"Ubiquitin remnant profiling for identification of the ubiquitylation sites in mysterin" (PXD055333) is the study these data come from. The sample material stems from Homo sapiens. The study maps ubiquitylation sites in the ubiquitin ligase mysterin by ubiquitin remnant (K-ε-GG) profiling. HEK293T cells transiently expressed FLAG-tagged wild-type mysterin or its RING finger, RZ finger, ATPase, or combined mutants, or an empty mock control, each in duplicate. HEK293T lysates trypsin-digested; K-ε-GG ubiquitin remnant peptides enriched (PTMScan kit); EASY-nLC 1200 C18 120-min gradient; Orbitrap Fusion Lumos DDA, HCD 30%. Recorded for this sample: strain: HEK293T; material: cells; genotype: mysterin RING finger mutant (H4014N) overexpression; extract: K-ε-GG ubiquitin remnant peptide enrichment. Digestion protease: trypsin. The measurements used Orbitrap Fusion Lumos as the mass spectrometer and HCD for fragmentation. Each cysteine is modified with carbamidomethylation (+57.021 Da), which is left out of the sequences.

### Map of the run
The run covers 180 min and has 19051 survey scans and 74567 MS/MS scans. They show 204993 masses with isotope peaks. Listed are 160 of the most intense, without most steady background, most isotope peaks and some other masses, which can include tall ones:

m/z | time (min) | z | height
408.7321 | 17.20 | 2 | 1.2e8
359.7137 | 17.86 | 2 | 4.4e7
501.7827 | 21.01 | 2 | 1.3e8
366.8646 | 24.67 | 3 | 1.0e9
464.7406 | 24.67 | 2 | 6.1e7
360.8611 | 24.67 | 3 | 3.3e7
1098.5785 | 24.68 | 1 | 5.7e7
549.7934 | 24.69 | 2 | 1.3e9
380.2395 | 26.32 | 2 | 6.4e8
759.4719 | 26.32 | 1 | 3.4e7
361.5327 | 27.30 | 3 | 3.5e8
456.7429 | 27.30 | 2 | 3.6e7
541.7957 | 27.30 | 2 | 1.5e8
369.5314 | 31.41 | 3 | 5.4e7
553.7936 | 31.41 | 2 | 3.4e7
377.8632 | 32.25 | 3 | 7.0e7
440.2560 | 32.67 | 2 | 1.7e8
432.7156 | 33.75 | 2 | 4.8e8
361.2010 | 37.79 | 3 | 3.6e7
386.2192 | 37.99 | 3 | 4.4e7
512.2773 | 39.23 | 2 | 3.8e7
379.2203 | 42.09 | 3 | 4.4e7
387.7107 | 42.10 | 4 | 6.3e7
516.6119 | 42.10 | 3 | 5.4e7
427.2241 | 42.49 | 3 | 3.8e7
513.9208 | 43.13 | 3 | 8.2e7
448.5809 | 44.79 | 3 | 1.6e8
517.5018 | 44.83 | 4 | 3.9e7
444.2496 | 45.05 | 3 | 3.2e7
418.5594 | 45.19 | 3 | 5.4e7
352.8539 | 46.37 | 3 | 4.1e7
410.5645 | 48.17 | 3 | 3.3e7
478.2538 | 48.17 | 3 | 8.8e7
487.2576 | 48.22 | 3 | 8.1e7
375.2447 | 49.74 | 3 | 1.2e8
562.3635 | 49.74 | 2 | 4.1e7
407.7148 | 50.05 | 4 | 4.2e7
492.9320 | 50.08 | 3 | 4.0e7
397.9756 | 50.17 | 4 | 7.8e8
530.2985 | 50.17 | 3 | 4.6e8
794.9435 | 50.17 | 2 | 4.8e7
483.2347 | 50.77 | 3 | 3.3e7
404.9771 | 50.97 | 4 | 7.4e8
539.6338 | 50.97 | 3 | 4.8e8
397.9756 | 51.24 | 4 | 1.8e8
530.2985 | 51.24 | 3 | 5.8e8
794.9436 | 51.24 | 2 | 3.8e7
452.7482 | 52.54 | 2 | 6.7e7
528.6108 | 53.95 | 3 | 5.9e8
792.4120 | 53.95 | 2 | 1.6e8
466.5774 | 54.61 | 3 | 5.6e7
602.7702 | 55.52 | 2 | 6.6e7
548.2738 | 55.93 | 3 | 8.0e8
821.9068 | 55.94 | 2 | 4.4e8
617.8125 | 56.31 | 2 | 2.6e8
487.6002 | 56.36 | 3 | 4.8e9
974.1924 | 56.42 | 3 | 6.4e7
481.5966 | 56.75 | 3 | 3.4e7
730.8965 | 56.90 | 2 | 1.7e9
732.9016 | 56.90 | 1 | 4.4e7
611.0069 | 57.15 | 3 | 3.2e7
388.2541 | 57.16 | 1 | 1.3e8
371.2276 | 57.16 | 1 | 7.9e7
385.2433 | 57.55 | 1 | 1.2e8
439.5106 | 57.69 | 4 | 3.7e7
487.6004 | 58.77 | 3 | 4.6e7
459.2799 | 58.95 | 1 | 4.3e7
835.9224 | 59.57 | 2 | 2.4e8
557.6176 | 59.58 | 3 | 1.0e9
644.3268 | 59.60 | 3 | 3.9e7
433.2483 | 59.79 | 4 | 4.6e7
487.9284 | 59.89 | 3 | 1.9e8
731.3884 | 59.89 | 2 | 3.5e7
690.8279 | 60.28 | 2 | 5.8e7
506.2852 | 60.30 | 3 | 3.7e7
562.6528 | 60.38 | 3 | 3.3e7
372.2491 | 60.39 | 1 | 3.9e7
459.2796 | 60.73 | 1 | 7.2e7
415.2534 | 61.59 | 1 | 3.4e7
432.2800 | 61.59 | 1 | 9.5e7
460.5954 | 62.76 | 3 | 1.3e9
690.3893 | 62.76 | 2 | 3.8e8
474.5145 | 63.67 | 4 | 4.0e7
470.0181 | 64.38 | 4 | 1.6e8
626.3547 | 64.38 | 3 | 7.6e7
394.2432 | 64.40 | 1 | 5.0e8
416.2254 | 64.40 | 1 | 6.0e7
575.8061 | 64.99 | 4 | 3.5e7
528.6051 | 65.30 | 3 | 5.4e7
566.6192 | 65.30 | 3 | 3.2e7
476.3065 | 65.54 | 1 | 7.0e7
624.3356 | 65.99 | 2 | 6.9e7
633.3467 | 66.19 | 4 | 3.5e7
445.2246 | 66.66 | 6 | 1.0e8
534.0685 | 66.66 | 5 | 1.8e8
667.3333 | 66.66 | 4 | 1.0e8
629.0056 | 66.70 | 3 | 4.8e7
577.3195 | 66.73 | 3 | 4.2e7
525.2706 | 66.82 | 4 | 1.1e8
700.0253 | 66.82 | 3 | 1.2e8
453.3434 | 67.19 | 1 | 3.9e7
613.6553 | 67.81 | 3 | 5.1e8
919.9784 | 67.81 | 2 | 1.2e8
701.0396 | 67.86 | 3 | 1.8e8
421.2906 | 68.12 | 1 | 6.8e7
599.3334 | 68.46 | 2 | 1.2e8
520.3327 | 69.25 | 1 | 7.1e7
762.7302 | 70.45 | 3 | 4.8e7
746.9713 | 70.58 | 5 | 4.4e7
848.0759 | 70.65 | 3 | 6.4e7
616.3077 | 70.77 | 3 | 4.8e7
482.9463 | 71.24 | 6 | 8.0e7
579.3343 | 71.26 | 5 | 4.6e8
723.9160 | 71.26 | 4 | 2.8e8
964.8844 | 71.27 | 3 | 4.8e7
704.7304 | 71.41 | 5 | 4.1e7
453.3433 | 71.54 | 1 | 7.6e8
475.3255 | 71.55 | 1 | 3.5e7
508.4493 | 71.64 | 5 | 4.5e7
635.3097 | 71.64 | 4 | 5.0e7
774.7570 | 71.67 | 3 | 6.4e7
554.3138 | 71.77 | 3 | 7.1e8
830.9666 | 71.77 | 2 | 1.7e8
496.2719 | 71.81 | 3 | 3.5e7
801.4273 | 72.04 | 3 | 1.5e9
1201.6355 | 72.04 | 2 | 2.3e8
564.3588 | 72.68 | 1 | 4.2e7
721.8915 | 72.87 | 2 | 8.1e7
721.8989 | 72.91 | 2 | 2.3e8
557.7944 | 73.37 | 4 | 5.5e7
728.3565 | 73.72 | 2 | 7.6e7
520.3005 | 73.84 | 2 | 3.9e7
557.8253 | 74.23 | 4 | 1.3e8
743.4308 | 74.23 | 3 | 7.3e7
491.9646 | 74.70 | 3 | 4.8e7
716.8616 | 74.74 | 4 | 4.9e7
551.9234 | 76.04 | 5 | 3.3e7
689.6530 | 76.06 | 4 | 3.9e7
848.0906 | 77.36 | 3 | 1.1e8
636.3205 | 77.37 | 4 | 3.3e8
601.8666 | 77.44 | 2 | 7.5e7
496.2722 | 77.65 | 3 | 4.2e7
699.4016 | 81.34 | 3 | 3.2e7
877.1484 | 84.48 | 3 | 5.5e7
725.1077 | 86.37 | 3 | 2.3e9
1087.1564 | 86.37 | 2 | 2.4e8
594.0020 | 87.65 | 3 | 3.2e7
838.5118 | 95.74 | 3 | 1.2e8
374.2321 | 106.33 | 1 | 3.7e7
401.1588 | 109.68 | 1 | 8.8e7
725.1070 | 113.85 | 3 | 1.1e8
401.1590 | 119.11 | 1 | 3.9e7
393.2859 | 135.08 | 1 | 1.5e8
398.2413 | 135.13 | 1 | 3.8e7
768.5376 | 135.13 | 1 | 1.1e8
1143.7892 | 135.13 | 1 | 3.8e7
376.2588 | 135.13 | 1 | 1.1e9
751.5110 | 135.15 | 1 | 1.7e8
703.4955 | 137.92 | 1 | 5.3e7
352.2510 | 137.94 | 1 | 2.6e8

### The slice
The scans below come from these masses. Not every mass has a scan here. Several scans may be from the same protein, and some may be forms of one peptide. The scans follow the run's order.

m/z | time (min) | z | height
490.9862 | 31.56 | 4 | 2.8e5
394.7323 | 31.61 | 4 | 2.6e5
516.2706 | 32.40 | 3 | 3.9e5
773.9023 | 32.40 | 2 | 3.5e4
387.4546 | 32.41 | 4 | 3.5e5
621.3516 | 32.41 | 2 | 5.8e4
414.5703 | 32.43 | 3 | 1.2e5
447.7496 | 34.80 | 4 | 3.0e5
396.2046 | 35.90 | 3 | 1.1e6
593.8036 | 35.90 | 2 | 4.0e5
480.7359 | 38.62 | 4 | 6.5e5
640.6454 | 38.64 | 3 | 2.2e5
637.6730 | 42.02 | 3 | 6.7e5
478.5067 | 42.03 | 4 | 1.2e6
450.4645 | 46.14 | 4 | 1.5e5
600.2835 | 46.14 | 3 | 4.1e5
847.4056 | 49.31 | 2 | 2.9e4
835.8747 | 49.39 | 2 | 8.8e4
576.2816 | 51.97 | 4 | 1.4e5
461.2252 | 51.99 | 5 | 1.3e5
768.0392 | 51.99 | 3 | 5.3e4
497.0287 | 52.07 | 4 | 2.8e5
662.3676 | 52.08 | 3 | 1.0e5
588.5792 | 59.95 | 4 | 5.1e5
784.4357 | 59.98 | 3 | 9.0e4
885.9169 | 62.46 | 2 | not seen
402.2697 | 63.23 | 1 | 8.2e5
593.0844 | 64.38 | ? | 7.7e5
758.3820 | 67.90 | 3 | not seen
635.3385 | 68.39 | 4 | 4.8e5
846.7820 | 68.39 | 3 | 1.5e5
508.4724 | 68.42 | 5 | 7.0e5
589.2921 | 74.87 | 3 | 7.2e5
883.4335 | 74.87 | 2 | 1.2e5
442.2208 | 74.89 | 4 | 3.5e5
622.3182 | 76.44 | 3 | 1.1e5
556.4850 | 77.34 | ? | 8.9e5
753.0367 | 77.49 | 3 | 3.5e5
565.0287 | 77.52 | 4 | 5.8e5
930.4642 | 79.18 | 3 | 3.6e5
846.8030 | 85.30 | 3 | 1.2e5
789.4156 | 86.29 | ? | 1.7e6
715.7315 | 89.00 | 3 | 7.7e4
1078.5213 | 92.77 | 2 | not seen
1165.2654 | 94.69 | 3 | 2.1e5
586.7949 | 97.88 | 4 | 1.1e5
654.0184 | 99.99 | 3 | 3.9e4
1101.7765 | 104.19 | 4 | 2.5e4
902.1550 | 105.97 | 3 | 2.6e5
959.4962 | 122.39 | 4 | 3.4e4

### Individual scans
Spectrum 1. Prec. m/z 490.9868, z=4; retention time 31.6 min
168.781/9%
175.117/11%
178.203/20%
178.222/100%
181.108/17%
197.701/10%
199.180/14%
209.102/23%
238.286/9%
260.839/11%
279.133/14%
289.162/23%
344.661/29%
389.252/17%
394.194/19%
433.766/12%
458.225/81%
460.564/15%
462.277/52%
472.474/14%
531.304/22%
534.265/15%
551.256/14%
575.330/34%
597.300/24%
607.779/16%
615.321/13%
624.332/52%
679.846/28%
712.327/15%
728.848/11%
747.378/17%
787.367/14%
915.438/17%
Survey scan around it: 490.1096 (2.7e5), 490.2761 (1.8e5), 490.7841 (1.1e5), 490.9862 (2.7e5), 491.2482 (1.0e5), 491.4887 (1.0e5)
Fragment ions:
175.117 y1 +R
289.162 y2 +N
531.304 y3 +K(+114.04)
747.378 y5 +SE
209.102 b2 +HA
551.256 b6
344.661 b7++ +H
394.194 b8++ +V
915.438 b9 +Q
458.225 b9++
607.779 b12++ +PSD
181.108 a2
Candidates, best first:
#1 HASAPSHVQPSDSEK(+114.04)NR - confident

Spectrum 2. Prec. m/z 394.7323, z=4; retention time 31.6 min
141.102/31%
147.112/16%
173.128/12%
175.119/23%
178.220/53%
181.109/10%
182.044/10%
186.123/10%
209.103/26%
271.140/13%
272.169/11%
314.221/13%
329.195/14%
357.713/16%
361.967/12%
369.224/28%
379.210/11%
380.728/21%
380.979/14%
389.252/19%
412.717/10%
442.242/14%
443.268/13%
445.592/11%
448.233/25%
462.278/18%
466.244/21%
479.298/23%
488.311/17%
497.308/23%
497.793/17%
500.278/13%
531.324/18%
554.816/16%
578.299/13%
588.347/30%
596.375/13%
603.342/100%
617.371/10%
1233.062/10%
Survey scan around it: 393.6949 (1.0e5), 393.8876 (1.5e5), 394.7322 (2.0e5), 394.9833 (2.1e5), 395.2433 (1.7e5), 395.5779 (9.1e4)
Fragment ions:
175.119 y1 +R
272.169 y2 +P
369.224 y3 +P
462.278 y8++
497.793 y9++ +A
554.816 y10++ +N
603.342 y11++ +P
186.123 b2++ +K(+114.04)K
329.195 internal ATR
Candidates, best first:
#1 K(+114.04)KPNATRPVTPPR - likely
#2 KK(+114.04)PNATRPVTPPR - unlikely
The peaks do not settle the modification site.

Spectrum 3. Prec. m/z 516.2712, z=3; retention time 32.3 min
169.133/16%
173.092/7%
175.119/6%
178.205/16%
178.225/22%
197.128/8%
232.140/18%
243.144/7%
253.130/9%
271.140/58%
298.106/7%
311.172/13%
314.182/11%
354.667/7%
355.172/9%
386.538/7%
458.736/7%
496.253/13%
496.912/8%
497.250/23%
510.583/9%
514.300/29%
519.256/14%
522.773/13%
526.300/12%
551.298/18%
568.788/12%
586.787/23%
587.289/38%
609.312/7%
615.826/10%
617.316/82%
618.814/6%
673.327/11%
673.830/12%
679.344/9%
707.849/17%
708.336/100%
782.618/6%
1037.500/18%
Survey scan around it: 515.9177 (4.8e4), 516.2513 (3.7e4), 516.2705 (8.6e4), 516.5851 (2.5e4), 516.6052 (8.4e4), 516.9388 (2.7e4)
Fragment ions:
175.119 y1 +R
496.253 y4 +SAY
708.336 y6 +PD
354.667 y6++
1037.500 y9 +NSK
519.256 y9++
568.788 y10++ +V
617.316 y11++ +P
314.182 b2 +AK(+114.04)
311.172 internal PVN
526.300 internal PVNSK
Candidates, best first:
#1 AK(+114.04)PVNSKPDSAYR - confident

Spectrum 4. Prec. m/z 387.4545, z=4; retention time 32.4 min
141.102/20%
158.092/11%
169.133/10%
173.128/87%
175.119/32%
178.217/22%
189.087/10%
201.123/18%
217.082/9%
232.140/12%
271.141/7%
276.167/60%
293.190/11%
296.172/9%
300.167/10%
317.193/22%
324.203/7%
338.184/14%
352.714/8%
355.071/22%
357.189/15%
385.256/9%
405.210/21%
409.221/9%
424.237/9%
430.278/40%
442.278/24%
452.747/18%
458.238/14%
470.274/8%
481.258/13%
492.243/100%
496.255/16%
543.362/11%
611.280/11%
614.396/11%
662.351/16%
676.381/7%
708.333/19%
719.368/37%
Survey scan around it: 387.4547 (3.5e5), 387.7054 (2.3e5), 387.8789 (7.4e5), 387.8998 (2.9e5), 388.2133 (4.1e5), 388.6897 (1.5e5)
The same neutral mass as scan 3, in a different charge state and at about the same time. The peaks in common include scan 3's y1, y4 and y6.
Fragment ions:
175.119 y1 +R
338.184 y2 +Y
409.221 y3 +A
496.255 y4 +S
611.280 y5 +D
708.333 y6 +P
458.238 b12+++
158.092 y1-NH3
296.172 b2-H2O
Candidates, best first:
#1 AK(+114.04)PVNSKPDSAYR - possible
#2 AKPVNSK(+114.04)PDSAYR - unlikely
The peaks do not settle the modification site.

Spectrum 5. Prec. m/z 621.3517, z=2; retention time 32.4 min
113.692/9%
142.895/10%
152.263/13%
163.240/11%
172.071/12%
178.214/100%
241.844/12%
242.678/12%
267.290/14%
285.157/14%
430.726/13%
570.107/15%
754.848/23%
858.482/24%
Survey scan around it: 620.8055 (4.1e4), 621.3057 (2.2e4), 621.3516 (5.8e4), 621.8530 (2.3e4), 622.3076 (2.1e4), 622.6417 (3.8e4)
Fragment ions:
858.482 y6
172.071 b2 +GN
285.157 b3 +L
Candidates, best first:
#1 GNLVVQNK(+114.04)QK - probable
#2 GNLVVQNKQK(+114.04) - unlikely
The peaks do not settle the modification site.

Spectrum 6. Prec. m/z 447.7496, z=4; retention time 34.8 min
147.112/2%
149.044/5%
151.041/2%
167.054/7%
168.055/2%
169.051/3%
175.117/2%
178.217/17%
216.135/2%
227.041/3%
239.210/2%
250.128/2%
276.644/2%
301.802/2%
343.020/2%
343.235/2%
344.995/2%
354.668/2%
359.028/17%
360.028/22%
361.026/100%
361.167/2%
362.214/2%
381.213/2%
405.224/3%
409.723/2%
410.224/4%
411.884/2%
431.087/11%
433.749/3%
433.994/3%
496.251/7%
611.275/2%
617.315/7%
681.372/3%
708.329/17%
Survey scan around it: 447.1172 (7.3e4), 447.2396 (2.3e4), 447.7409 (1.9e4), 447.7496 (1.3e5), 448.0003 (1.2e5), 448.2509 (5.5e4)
Compared with scan 3, the neutral mass is about 241.18 Da heavier. The peaks in common include scan 3's y1, y4, y6, y6++ and y11++.
Fragment ions:
175.117 y1 +R
496.251 y4 +SAY
611.275 y5 +D
708.329 y6 +P
354.668 y6++
617.315 y11++
411.884 y11+++
681.372 y12++ +K
Candidates, best first:
#1 IK(+114.04)AKPVNSKPDSAYR - likely
#2 IKAK(+114.04)PVNSKPDSAYR - unlikely
The peaks do not settle the modification site.

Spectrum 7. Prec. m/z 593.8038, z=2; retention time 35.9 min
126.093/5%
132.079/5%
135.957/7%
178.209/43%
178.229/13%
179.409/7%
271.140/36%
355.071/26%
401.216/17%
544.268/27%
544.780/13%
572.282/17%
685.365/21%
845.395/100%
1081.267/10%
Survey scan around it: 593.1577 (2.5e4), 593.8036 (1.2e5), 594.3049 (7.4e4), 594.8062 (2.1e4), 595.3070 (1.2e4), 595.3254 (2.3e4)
Fragment ions:
401.216 y3 +PER
572.282 y5 +GN
685.365 y6 +L
845.395 y7 +C
544.268 y8++ +K(+114.04)
Candidates, best first:
#1 VK(+114.04)CLGNPER - confident

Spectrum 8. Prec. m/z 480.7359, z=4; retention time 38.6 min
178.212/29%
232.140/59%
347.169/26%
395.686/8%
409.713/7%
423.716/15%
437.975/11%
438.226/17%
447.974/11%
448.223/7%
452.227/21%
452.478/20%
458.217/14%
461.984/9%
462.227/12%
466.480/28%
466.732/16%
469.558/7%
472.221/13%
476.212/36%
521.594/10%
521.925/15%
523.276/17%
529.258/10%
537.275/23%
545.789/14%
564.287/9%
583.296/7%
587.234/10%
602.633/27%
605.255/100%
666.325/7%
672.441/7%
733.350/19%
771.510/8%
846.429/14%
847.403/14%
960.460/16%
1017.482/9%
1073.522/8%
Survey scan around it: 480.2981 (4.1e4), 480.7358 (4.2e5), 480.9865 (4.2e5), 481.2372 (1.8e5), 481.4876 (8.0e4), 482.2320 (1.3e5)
Fragment ions:
232.140 y2 +GR
347.169 y3 +D
476.212 y4 +E
605.255 y5 +E
847.403 y6 +K(+114.04)
423.716 b7++
960.460 b8 +N
537.275 b9++ +L
529.258 y8-NH3++
666.325 b6-NH3
472.221 b8-NH3++
448.223 internal GYNL
Candidates, best first:
#1 DKRPEGYNLK(+114.04)EEDGR - probable
#2 DK(+114.04)RPEGYNLKEEDGR - unlikely
The peaks do not settle the modification site.

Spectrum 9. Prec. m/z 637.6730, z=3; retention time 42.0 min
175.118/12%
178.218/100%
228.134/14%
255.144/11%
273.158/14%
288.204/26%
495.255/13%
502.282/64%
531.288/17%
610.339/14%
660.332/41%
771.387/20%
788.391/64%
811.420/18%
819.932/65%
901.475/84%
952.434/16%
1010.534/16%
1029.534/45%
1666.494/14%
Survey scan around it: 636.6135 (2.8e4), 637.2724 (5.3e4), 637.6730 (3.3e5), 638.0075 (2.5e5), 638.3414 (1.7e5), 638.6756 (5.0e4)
Fragment ions:
175.118 y1 +R
288.204 y2 +I
531.288 y4 +NE
660.332 y5 +E
788.391 y6 +Q
901.475 y7 +L
1029.534 y8 +Q
819.932 y13++
273.158 b3 +GSK
1010.534 b9
811.420 y13-NH3++
255.144 b3-H2O
228.134 internal VQ
Candidates, best first:
#1 GSKPGK(+114.04)NVQLQENEIR - confident

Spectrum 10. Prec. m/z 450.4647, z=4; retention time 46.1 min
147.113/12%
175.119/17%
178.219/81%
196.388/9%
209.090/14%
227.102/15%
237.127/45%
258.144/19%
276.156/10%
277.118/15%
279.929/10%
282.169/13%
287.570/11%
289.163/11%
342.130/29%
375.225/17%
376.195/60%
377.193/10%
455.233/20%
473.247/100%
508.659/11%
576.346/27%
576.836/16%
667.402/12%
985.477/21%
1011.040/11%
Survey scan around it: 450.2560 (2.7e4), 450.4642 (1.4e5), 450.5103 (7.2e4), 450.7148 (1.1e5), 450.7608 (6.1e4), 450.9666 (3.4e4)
Fragment ions:
175.119 y1 +R
289.163 y2 +N
376.195 y3 +S
473.247 y4 +P
237.127 y4++
985.477 b7
455.233 y4-H2O
209.090 internal EP-H2O
227.102 internal EP
277.118 internal FE
342.130 internal PED
Candidates, best first:
#1 HSK(+114.04)LFEEPEDPSNR - probable

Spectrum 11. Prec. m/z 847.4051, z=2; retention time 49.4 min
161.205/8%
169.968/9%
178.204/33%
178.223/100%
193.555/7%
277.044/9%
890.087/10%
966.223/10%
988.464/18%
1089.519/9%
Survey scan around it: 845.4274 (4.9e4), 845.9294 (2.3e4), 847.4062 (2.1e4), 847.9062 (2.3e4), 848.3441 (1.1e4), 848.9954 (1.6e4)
Fragment ions:
988.464 y7
1089.519 y8 +T
Candidates, best first:
#1 TFDQLTPEESK(+114.04)ER - possible

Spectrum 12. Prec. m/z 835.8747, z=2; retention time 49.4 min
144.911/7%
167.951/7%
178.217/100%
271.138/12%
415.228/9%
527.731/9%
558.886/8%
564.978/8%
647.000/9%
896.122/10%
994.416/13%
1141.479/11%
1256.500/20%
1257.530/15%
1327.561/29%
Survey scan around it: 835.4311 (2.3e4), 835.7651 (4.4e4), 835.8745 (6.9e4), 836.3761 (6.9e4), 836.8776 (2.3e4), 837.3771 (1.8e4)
Fragment ions:
994.416 y8
1141.479 y9 +F
1256.500 y10 +D
1327.561 y11 +A
415.228 b3 +TK(+114.04)A
Candidates, best first:
#1 TK(+114.04)ADFFEDENGQR - probable

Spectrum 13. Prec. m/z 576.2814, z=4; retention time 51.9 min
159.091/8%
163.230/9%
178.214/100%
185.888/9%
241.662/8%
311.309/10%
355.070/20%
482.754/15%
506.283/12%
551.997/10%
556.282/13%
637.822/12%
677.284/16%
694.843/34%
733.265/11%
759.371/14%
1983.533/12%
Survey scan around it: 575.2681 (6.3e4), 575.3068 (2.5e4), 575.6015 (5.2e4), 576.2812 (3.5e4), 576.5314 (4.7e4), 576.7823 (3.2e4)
Fragment ions:
506.283 y4
482.754 y8++
556.282 y9++ +F
637.822 y10++ +Y
694.843 y12++ +GG
759.371 y13++ +E
159.091 imm W
Candidates, best first:
#1 LK(+114.04)NWEEGGYFNTDKPHPR - probable

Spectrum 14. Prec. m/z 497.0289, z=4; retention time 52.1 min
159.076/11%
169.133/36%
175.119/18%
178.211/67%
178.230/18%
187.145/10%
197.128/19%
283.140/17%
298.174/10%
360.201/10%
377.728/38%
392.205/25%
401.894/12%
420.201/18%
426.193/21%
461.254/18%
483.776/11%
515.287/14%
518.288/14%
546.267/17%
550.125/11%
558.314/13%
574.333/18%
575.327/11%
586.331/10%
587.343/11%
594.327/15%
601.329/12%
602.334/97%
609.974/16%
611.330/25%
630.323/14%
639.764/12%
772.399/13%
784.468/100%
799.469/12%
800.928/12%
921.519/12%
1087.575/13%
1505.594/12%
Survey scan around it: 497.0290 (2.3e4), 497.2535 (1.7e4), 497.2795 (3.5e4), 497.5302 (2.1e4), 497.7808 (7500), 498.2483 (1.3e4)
Fragment ions:
175.119 y1 +R
360.201 y3 +GQ
461.254 y4 +T
574.333 y5 +L
784.468 y7 +PL
921.519 y8 +H
518.288 y9++ +N
602.334 y11++ +PA
401.894 y11+++
197.128 b2 +PV
298.174 b3 +T
601.329 b10++
169.133 a2
159.076 internal TG
283.140 internal PAN
420.201 internal PANH
Candidates, best first:
#1 PVTEK(+114.04)LPANHPLLTGQR - confident

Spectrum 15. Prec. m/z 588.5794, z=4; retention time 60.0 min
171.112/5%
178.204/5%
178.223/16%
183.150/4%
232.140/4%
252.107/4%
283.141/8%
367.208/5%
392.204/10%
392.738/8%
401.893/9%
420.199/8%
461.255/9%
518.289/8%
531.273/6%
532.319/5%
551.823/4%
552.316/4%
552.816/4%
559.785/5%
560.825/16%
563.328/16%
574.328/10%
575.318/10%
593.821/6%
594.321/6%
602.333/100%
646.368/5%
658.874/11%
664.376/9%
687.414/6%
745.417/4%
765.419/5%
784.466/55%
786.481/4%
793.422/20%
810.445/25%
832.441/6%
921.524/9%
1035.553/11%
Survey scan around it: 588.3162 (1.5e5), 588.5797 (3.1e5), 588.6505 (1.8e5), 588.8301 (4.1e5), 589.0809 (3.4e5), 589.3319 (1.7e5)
Compared with scan 14, the neutral mass is about 366.20 Da heavier. Recurring here: scan 14's y4, y5, y7, y8, y11++ and y11+++. Moved by the same mass: scan 14's b2 to 563.328 (b5 here), b3 to 664.376 (b6 here).
Fragment ions:
461.255 y4
574.328 y5 +L
687.414 y6 +L
784.466 y7 +P
392.738 y7++
921.524 y8 +H
602.333 y11++ +PAN
401.893 y11+++
367.208 b3 +(-17.03)-QVR
563.328 b5 +PV
664.376 b6 +T
793.422 b7 +E
1035.553 b8 +K(+114.04)
518.289 b8++
658.874 b11++ +LPA
593.821 y11-NH3++
646.368 b6-H2O
252.107 internal NH
283.141 internal PAN
420.199 internal PANH
594.321 y11-NH3++ M+1
Candidates, best first:
#1 (-17.03)-QVRPVTEK(+114.04)LPANHPLLTGQR - confident

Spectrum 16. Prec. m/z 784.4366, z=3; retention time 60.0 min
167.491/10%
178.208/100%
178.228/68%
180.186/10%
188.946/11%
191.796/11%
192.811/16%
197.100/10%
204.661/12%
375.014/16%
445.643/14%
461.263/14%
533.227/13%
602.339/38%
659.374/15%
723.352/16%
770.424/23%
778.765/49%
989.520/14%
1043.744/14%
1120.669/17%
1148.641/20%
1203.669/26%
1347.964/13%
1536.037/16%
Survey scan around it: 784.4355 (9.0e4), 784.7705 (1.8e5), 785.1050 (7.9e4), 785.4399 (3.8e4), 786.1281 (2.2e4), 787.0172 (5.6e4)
Fragment ions:
461.263 y8++
1203.669 y11 +PAN
602.339 y11++
1148.641 b9
778.765 parent-NH3+++
Candidates, best first:
#1 (-17.03)-QVRPVTEK(+114.04)LPANHPLLTGQR - possible

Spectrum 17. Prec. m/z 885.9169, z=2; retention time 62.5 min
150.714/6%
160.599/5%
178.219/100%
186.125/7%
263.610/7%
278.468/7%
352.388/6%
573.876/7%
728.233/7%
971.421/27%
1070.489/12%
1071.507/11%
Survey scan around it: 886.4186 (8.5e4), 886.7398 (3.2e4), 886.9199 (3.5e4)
Fragment ions:
971.421 y8
1070.489 y9 +V
186.125 a2
Candidates, best first:
#1 NVMNK(+114.04)VSEMSSFQR - possible

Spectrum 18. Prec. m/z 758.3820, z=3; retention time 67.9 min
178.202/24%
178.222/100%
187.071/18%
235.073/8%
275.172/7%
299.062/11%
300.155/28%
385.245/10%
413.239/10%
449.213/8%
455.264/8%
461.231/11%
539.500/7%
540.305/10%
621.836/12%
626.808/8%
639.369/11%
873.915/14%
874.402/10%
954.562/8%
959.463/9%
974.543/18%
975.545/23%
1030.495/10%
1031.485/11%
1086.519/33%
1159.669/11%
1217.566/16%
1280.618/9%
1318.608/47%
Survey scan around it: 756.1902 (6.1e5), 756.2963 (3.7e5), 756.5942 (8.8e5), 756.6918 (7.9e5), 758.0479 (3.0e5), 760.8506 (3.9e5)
Fragment ions:
461.231 y4
1086.519 y8
1217.566 y9 +M
1318.608 y10 +T
873.915 y15++
187.071 b2 +GE
300.155 b3 +I
413.239 b4 +L
385.245 a4
Candidates, best first:
#1 GEILIGGQSVTMGYYK(+114.04)NEAK at M+1 - probable

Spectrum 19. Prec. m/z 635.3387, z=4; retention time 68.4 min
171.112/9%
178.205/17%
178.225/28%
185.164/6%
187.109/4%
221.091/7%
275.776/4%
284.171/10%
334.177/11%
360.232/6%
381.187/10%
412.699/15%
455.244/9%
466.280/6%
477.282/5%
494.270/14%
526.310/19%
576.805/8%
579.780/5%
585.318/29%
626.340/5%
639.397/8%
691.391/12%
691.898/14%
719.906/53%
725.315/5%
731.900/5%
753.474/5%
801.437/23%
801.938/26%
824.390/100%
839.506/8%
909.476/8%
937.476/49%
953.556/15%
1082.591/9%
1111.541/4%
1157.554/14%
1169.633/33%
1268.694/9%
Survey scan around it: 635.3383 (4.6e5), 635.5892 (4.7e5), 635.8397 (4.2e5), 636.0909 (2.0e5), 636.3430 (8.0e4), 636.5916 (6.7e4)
Fragment ions:
284.171 y2 +HK
526.310 y3 +K(+114.04)
639.397 y4 +I
839.506 y6 +SL
953.556 y7 +N
477.282 y7++
1082.591 y8 +E
1169.633 y9 +S
585.318 y9++
1268.694 y10 +V
691.391 y11++ +I
719.906 y12++ +G
801.437 y13++ +Y
381.187 b4
494.270 b5 +I
824.390 b9
412.699 b9++
937.476 b10 +I
1157.554 b12 +YG
576.805 y9-NH3++
626.340 y10-NH3++
466.280 a5
909.476 a10
171.112 internal GI
187.109 internal VS
221.091 internal YG
334.177 internal IYG
691.898 y11++ M+1
801.938 y13++ M+1
Candidates, best first:
#1 VGSHITGGDIYGIVSENSLIK(+114.04)HK - confident

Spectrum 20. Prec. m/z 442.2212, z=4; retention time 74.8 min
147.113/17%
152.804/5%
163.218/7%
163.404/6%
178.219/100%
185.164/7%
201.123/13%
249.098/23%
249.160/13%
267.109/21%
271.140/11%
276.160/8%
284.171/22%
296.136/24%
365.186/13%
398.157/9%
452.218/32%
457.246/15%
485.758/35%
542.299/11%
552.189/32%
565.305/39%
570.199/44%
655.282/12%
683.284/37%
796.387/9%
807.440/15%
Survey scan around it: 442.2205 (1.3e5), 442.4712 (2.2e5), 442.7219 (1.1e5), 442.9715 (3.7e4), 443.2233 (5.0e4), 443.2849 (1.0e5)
Fragment ions:
147.113 y1 +K
365.186 y3 +SM
452.218 y4 +S
565.305 y5 +L
807.440 y6 +K(+114.04)
485.758 y7++ +Y
542.299 y8++ +L
267.109 b2 +EH
570.199 b5 +MGD
683.284 b6 +I
249.098 b2-H2O
552.189 b5-H2O
201.123 internal LS
Candidates, best first:
#1 EHMGDILYK(+114.04)LSSMK - confident

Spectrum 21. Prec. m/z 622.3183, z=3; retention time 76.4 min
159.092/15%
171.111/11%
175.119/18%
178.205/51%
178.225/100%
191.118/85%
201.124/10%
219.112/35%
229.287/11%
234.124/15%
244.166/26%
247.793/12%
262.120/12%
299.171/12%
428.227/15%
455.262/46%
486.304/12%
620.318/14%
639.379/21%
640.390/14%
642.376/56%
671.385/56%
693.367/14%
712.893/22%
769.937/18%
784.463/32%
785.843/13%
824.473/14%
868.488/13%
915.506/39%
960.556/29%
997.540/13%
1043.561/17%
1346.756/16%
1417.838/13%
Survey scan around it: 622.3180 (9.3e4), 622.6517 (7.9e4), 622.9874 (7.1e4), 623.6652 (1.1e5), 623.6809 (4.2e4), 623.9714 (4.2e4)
Fragment ions:
244.166 y2 +PK
486.304 y3 +K(+114.04)
671.385 y5 +GQ
784.463 y6 +L
915.506 y7 +M
1043.561 y8 +Q
693.367 y12++
219.112 b2 +AF
299.171 y4-NH3++
191.118 a2
428.227 internal GQK(+114.04)
Candidates, best first:
#1 AFNFGN(+0.98)GLQMLGQK(+114.04)PK - likely
#2 AFN(+0.98)FGNGLQMLGQK(+114.04)PK - unlikely

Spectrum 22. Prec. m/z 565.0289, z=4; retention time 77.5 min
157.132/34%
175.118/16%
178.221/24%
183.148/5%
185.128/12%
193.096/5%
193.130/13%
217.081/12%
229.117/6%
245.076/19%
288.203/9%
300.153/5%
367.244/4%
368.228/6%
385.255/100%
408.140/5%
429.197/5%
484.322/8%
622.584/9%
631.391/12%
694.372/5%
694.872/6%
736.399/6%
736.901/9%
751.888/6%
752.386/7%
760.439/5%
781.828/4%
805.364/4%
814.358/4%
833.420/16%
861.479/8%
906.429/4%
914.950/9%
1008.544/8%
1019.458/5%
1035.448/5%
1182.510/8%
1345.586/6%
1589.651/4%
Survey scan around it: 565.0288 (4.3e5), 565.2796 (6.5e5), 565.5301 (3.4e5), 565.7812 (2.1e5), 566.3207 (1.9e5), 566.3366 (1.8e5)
Fragment ions:
175.118 y1 +R
288.203 y2 +L
385.255 y3 +P
193.130 y3++
484.322 y4 +V
631.391 y5 +F
760.439 y6 +E
861.479 y7 +T
1008.544 y8 +F
694.372 y10++ +K(+114.04)H
751.888 y11++ +D
833.420 y12++ +Y
914.950 y13++ +Y
185.128 b2 +AL
300.153 b3 +D
429.197 b4 +E
367.244 y3-H2O
368.228 y3-NH3
906.429 y13-NH3++
157.132 a2
217.081 internal DE-CO
229.117 internal LD
245.076 internal DE
408.140 internal DEY
694.872 y10++ M+1
752.386 y11++ M+1
Candidates, best first:
#1 ALDEYYDK(+114.04)HFTEFVPLR - confident

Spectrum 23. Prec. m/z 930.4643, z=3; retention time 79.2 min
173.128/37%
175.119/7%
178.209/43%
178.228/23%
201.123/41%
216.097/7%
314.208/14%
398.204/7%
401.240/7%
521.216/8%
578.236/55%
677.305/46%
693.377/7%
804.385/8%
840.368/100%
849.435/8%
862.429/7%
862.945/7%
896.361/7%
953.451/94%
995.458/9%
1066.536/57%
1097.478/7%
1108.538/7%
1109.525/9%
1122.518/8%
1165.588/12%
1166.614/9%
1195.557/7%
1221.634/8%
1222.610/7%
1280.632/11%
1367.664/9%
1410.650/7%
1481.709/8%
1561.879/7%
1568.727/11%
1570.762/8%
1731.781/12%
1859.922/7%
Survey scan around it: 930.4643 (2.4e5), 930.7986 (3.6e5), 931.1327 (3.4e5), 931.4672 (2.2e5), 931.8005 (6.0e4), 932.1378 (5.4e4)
Fragment ions:
175.119 y1 +R
521.216 y4 +CGE
578.236 y5 +G
677.305 y6 +V
840.368 y7 +Y
953.451 y8 +I
1066.536 y9 +I
1280.632 y11 +DV
1367.664 y12 +S
1481.709 y13 +N
1568.727 y14 +S
201.123 b2 +TV
314.208 b3 +I
401.240 b4 +S
862.429 b15++
804.385 b14-NH3++
173.128 a2
216.097 internal SQ
Candidates, best first:
#1 TVISQSLSK(+114.04)YSNSDVIIYVGCGER - confident

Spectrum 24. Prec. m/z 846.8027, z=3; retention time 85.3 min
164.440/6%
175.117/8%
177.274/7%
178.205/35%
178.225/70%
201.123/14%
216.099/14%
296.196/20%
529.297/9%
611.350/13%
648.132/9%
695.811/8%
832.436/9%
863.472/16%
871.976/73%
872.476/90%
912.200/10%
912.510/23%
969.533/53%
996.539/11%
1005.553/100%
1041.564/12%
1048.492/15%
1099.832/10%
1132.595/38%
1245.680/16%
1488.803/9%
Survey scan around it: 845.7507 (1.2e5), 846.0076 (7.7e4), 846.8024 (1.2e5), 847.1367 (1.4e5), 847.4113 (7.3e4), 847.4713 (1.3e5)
Fragment ions:
175.117 y1 +R
912.510 y8
969.533 y9 +G
1132.595 y10 +Y
1245.680 y11 +L
871.976 y15++
1005.553 y18++ +PGL
201.123 b2 +LS
529.297 b5 +LSQ
996.539 y18-H2O++
296.196 b3-H2O
216.099 internal SQ
611.350 internal PGTK(+114.04)L
872.476 y15++ M+1
Candidates, best first:
#1 LSLSQPGLPGTK(+114.04)LYGPEGLELVR - probable

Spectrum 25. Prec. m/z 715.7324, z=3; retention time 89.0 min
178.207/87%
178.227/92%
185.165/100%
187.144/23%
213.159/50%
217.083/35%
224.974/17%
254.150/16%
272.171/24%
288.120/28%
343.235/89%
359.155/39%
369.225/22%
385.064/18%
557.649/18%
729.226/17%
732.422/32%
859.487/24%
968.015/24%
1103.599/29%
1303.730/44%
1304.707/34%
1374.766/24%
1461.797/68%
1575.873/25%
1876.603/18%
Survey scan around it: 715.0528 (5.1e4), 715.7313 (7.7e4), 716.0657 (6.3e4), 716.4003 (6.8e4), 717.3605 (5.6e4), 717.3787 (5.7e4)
Fragment ions:
343.235 y3 +PVK
732.422 y6 +FEI
1303.730 y10
1374.766 y11 +A
1461.797 y12 +S
213.159 b2 +VL
185.165 a2
217.083 internal SE
288.120 internal SEA
359.155 internal SEAA
Candidates, best first:
#1 VLSEAAISASLEK(+114.04)FEIPVK - probable

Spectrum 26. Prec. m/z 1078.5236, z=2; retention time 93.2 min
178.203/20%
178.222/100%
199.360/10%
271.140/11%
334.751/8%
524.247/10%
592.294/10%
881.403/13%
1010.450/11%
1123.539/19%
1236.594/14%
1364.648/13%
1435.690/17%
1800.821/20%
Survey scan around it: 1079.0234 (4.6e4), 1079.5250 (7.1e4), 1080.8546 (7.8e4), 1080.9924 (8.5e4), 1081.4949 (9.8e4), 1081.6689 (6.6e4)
Fragment ions:
881.403 y7
1010.450 y8 +E
1123.539 y9 +L
1236.594 y10 +L
1364.648 y11 +Q
1435.690 y12 +A
1800.821 y15 +SDY
Candidates, best first:
#1 IK(+114.04)SDYAQLLEDMQNAFR - probable

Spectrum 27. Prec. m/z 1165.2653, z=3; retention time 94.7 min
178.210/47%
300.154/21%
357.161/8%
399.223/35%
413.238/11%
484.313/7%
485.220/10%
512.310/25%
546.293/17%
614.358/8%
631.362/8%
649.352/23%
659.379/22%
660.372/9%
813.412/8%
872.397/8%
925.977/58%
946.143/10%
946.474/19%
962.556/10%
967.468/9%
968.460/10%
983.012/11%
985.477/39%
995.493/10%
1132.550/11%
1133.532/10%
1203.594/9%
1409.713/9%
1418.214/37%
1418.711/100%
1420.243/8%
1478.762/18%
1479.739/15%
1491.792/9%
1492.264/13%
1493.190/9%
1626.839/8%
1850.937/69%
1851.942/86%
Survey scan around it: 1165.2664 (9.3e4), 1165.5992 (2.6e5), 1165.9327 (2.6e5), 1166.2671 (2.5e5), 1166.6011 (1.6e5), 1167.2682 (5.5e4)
Fragment ions:
649.352 y6
962.556 y9 +TVI
631.362 y11++ +GK(+114.04)
1478.762 y13 +GC
813.412 y14++ +F
1850.937 y17 +PGA
925.977 y17++
1418.214 y27++
399.223 b4
512.310 b5 +L
659.379 b6 +F
1409.713 y27-NH3++
1626.839 b16-NH3
1851.942 b19-NH3
484.313 a5
300.154 internal LDA
357.161 internal PCV
413.238 internal LDAL
485.220 internal PCVQ
1418.711 y27++ M+1
Candidates, best first:
#1 VLDALFPCVQGGTTAIPGAFGCGK(+114.04)TVISQSLSK - likely
#2 VLDALFPCVQGGTTAIPGAFGCGKTVISQSLSK(+114.04) - unlikely
The peaks do not settle the modification site.

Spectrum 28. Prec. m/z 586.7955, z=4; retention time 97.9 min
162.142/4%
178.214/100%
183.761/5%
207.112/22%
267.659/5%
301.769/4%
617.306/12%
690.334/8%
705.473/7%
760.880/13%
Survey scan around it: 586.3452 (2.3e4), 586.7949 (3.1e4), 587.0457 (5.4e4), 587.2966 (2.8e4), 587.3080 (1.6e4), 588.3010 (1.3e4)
Fragment ions:
690.334 y6
617.306 y10++
760.880 y13++ +SSI
207.112 a2
Candidates, best first:
#1 SFFSEIISSISDVK(+114.04)FSHSGR - possible

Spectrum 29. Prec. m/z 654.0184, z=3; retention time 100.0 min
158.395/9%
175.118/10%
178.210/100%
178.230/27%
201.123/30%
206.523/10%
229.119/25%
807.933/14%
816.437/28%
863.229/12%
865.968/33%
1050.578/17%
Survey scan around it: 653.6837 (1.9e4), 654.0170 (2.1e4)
Fragment ions:
175.118 y1 +R
1050.578 y7
816.437 y12++
865.968 y13++ +V
229.119 b2 +DL
201.123 a2
Candidates, best first:
#1 DLVETTHLFLK(+114.04)MLER at M+1 - probable

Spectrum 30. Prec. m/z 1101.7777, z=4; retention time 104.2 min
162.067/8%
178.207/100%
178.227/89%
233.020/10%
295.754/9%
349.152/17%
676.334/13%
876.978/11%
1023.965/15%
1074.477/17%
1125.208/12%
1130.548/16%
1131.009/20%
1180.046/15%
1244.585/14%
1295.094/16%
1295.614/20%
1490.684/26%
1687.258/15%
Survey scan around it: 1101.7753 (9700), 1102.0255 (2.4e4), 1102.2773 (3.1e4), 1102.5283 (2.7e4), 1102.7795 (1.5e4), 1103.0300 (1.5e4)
Fragment ions:
1490.684 y13
1180.046 y21++
1244.585 y22++ +E
1295.094 y23++ +T
1687.258 y30++
349.152 b3 +SFN
676.334 b6 +IVD
Candidates, best first:
#1 SFNIVDIK(+114.04)PANMEELTEVITAAEFHPNSCNTFVYSSSK - possible

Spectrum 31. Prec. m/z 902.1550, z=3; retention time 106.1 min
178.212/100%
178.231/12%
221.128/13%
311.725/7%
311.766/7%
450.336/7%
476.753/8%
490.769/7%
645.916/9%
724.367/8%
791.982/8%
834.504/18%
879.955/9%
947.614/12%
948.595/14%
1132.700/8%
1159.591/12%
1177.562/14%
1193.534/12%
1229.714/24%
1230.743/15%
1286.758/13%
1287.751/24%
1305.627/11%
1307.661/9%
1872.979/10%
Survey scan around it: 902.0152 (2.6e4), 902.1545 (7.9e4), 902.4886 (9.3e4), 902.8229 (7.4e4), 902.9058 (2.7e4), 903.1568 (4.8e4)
Fragment ions:
834.504 y7
1229.714 y11
1286.758 y12 +G
1177.562 b10
1305.627 b11 +Q
221.128 a2
Candidates, best first:
#1 TFPTHPYFSVQLGPGQLSLFNLLK - possible

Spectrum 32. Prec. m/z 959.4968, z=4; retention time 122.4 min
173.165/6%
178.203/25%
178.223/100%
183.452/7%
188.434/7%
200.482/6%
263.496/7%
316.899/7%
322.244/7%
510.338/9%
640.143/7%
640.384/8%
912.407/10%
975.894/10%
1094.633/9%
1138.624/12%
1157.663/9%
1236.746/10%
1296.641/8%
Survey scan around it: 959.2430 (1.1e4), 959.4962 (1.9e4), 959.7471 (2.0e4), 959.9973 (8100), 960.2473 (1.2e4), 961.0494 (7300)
Fragment ions:
640.384 y6
1236.746 y10
1094.633 y18++
912.407 b8
Candidates, best first:
#1 EVWPEGDVFGSQDISPEEEIQLLK(+114.04)QILSAPLPR at M+1 - possible

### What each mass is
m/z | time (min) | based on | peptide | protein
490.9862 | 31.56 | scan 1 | HASAPSHVQPSDSEK(+114.04)NR | TBC1D4
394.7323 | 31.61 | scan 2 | K(+114.04)KPNATRPVTPPR (site uncertain) | PPP1CC
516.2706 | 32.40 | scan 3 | AK(+114.04)PVNSKPDSAYR | ACSL3
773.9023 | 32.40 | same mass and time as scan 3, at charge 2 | AK(+114.04)PVNSKPDSAYR | ACSL3
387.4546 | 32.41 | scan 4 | AK(+114.04)PVNSKPDSAYR (site uncertain) | ACSL3
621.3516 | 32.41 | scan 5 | GNLVVQNK(+114.04)QK (site uncertain) | TIMELESS
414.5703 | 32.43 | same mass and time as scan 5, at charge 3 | GNLVVQNK(+114.04)QK (site uncertain) | TIMELESS
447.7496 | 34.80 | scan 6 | IK(+114.04)AKPVNSKPDSAYR (site uncertain) | ACSL3
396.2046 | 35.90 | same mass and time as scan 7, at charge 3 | VK(+114.04)CLGNPER | ATP6V1A
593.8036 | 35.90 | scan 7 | VK(+114.04)CLGNPER | ATP6V1A
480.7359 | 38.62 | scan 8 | DKRPEGYNLK(+114.04)EEDGR (site uncertain) | PPP2R2A
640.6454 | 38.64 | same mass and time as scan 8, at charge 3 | DKRPEGYNLK(+114.04)EEDGR (site uncertain) | PPP2R2A
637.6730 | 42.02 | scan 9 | GSKPGK(+114.04)NVQLQENEIR | PPP1CC
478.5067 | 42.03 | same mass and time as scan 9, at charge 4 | GSKPGK(+114.04)NVQLQENEIR | PPP1CC
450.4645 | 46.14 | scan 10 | HSK(+114.04)LFEEPEDPSNR | PPP2R2A (or a close relative)
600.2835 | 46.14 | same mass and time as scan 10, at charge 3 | HSK(+114.04)LFEEPEDPSNR | PPP2R2A (or a close relative)
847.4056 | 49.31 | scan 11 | TFDQLTPEESK(+114.04)ER (uncertain) | CALU, if the peptide is right
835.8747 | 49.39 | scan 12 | TK(+114.04)ADFFEDENGQR | ACSL3
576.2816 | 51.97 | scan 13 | LK(+114.04)NWEEGGYFNTDKPHPR | ACSL3
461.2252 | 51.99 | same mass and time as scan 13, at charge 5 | LK(+114.04)NWEEGGYFNTDKPHPR | ACSL3
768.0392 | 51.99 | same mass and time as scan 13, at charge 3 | LK(+114.04)NWEEGGYFNTDKPHPR | ACSL3
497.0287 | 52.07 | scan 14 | PVTEK(+114.04)LPANHPLLTGQR | ATP6V1A
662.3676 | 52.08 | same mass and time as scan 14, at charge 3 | PVTEK(+114.04)LPANHPLLTGQR | ATP6V1A
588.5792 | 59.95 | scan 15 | (-17.03)-QVRPVTEK(+114.04)LPANHPLLTGQR | ATP6V1A
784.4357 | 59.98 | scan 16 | (-17.03)-QVRPVTEK(+114.04)LPANHPLLTGQR (uncertain) | ATP6V1A, if the peptide is right
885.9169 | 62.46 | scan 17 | NVMNK(+114.04)VSEMSSFQR (uncertain) | ACSL3, if the peptide is right
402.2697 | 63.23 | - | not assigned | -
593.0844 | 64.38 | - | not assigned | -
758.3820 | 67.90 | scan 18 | GEILIGGQSVTMGYYK(+114.04)NEAK at M+1 | ACSL3
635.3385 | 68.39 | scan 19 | VGSHITGGDIYGIVSENSLIK(+114.04)HK | ATP6V1A
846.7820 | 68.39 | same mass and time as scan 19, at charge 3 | VGSHITGGDIYGIVSENSLIK(+114.04)HK | ATP6V1A
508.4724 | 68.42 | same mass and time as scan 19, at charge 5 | VGSHITGGDIYGIVSENSLIK(+114.04)HK | ATP6V1A
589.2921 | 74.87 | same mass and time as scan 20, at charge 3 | EHMGDILYK(+114.04)LSSMK | ATP6V1A
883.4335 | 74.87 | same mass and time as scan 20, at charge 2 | EHMGDILYK(+114.04)LSSMK | ATP6V1A
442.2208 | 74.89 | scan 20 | EHMGDILYK(+114.04)LSSMK | ATP6V1A
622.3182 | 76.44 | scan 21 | AFNFGN(+0.98)GLQMLGQK(+114.04)PK (uncertain) | ACSL3
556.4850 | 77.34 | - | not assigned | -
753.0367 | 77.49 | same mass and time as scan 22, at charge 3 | ALDEYYDK(+114.04)HFTEFVPLR | ATP6V1A
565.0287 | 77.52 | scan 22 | ALDEYYDK(+114.04)HFTEFVPLR | ATP6V1A
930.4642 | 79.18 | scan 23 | TVISQSLSK(+114.04)YSNSDVIIYVGCGER | ATP6V1A
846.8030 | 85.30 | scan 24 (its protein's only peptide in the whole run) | LSLSQPGLPGTK(+114.04)LYGPEGLELVR | IRF8 (rests on one peptide)
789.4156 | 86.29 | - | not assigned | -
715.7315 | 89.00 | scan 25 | VLSEAAISASLEK(+114.04)FEIPVK | ACSL3
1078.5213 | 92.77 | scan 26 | IK(+114.04)SDYAQLLEDMQNAFR | ATP6V1A
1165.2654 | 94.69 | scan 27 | VLDALFPCVQGGTTAIPGAFGCGK(+114.04)TVISQSLSK (site uncertain) | ATP6V1A
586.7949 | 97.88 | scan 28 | SFFSEIISSISDVK(+114.04)FSHSGR (uncertain) | PPP2R2A (or a close relative), if the peptide is right
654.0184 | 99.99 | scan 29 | DLVETTHLFLK(+114.04)MLER at M+1 | TIMELESS
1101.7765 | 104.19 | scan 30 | SFNIVDIK(+114.04)PANMEELTEVITAAEFHPNSCNTFVYSSSK (uncertain) | PPP2R2A, if the peptide is right
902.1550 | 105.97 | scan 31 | TFPTHPYFSVQLGPGQLSLFNLLK (uncertain) | TBC1D4, if the peptide is right
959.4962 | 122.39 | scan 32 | EVWPEGDVFGSQDISPEEEIQLLK(+114.04)QILSAPLPR at M+1 (only a guess) | TIMELESS, if the peptide is right

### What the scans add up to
- Scans 2 and 9: 2 peptides of Serine/threonine-protein phosphatase PP1-gamma catalytic subunit (PPP1CC, P36873). These scans cover residues 21-36 and 302-314 of its 323 residues.
- Scans 3, 4, 6, 12, 13, 18, 21 and 25: 7 peptides of Fatty acid CoA ligase Acsl3 (ACSL3, O95573). These scans cover residues 55-69, 144-159, 508-558 and 661-679 of its 720 residues. Scan 17 may belong here too.
- Scans 5 and 29: 2 peptides of Protein timeless homolog (TIMELESS, Q9UNS1). These scans cover residues 501-515 and 521-530 of its 1208 residues. Scan 32 may belong here too.
- Scans 7, 14, 15, 19, 20, 22, 23, 26 and 27: 9 peptides of V-type proton ATPase catalytic subunit A (ATP6V1A, P38606). These scans cover residues 143-165, 213-280, 392-400, 460-476, 572-585 and 597-613 of its 617 residues. Scan 16 may belong here too.
- Scans 8 and 10: 2 peptides of Serine/threonine-protein phosphatase 2A 55 kDa regulatory subunit B alpha isoform (PPP2R2A, P63151). These scans cover residues 128-142 and 265-278 of its 447 residues. 1 of the peptides could also come from a close relative. Scans 28 and 30 may belong here too.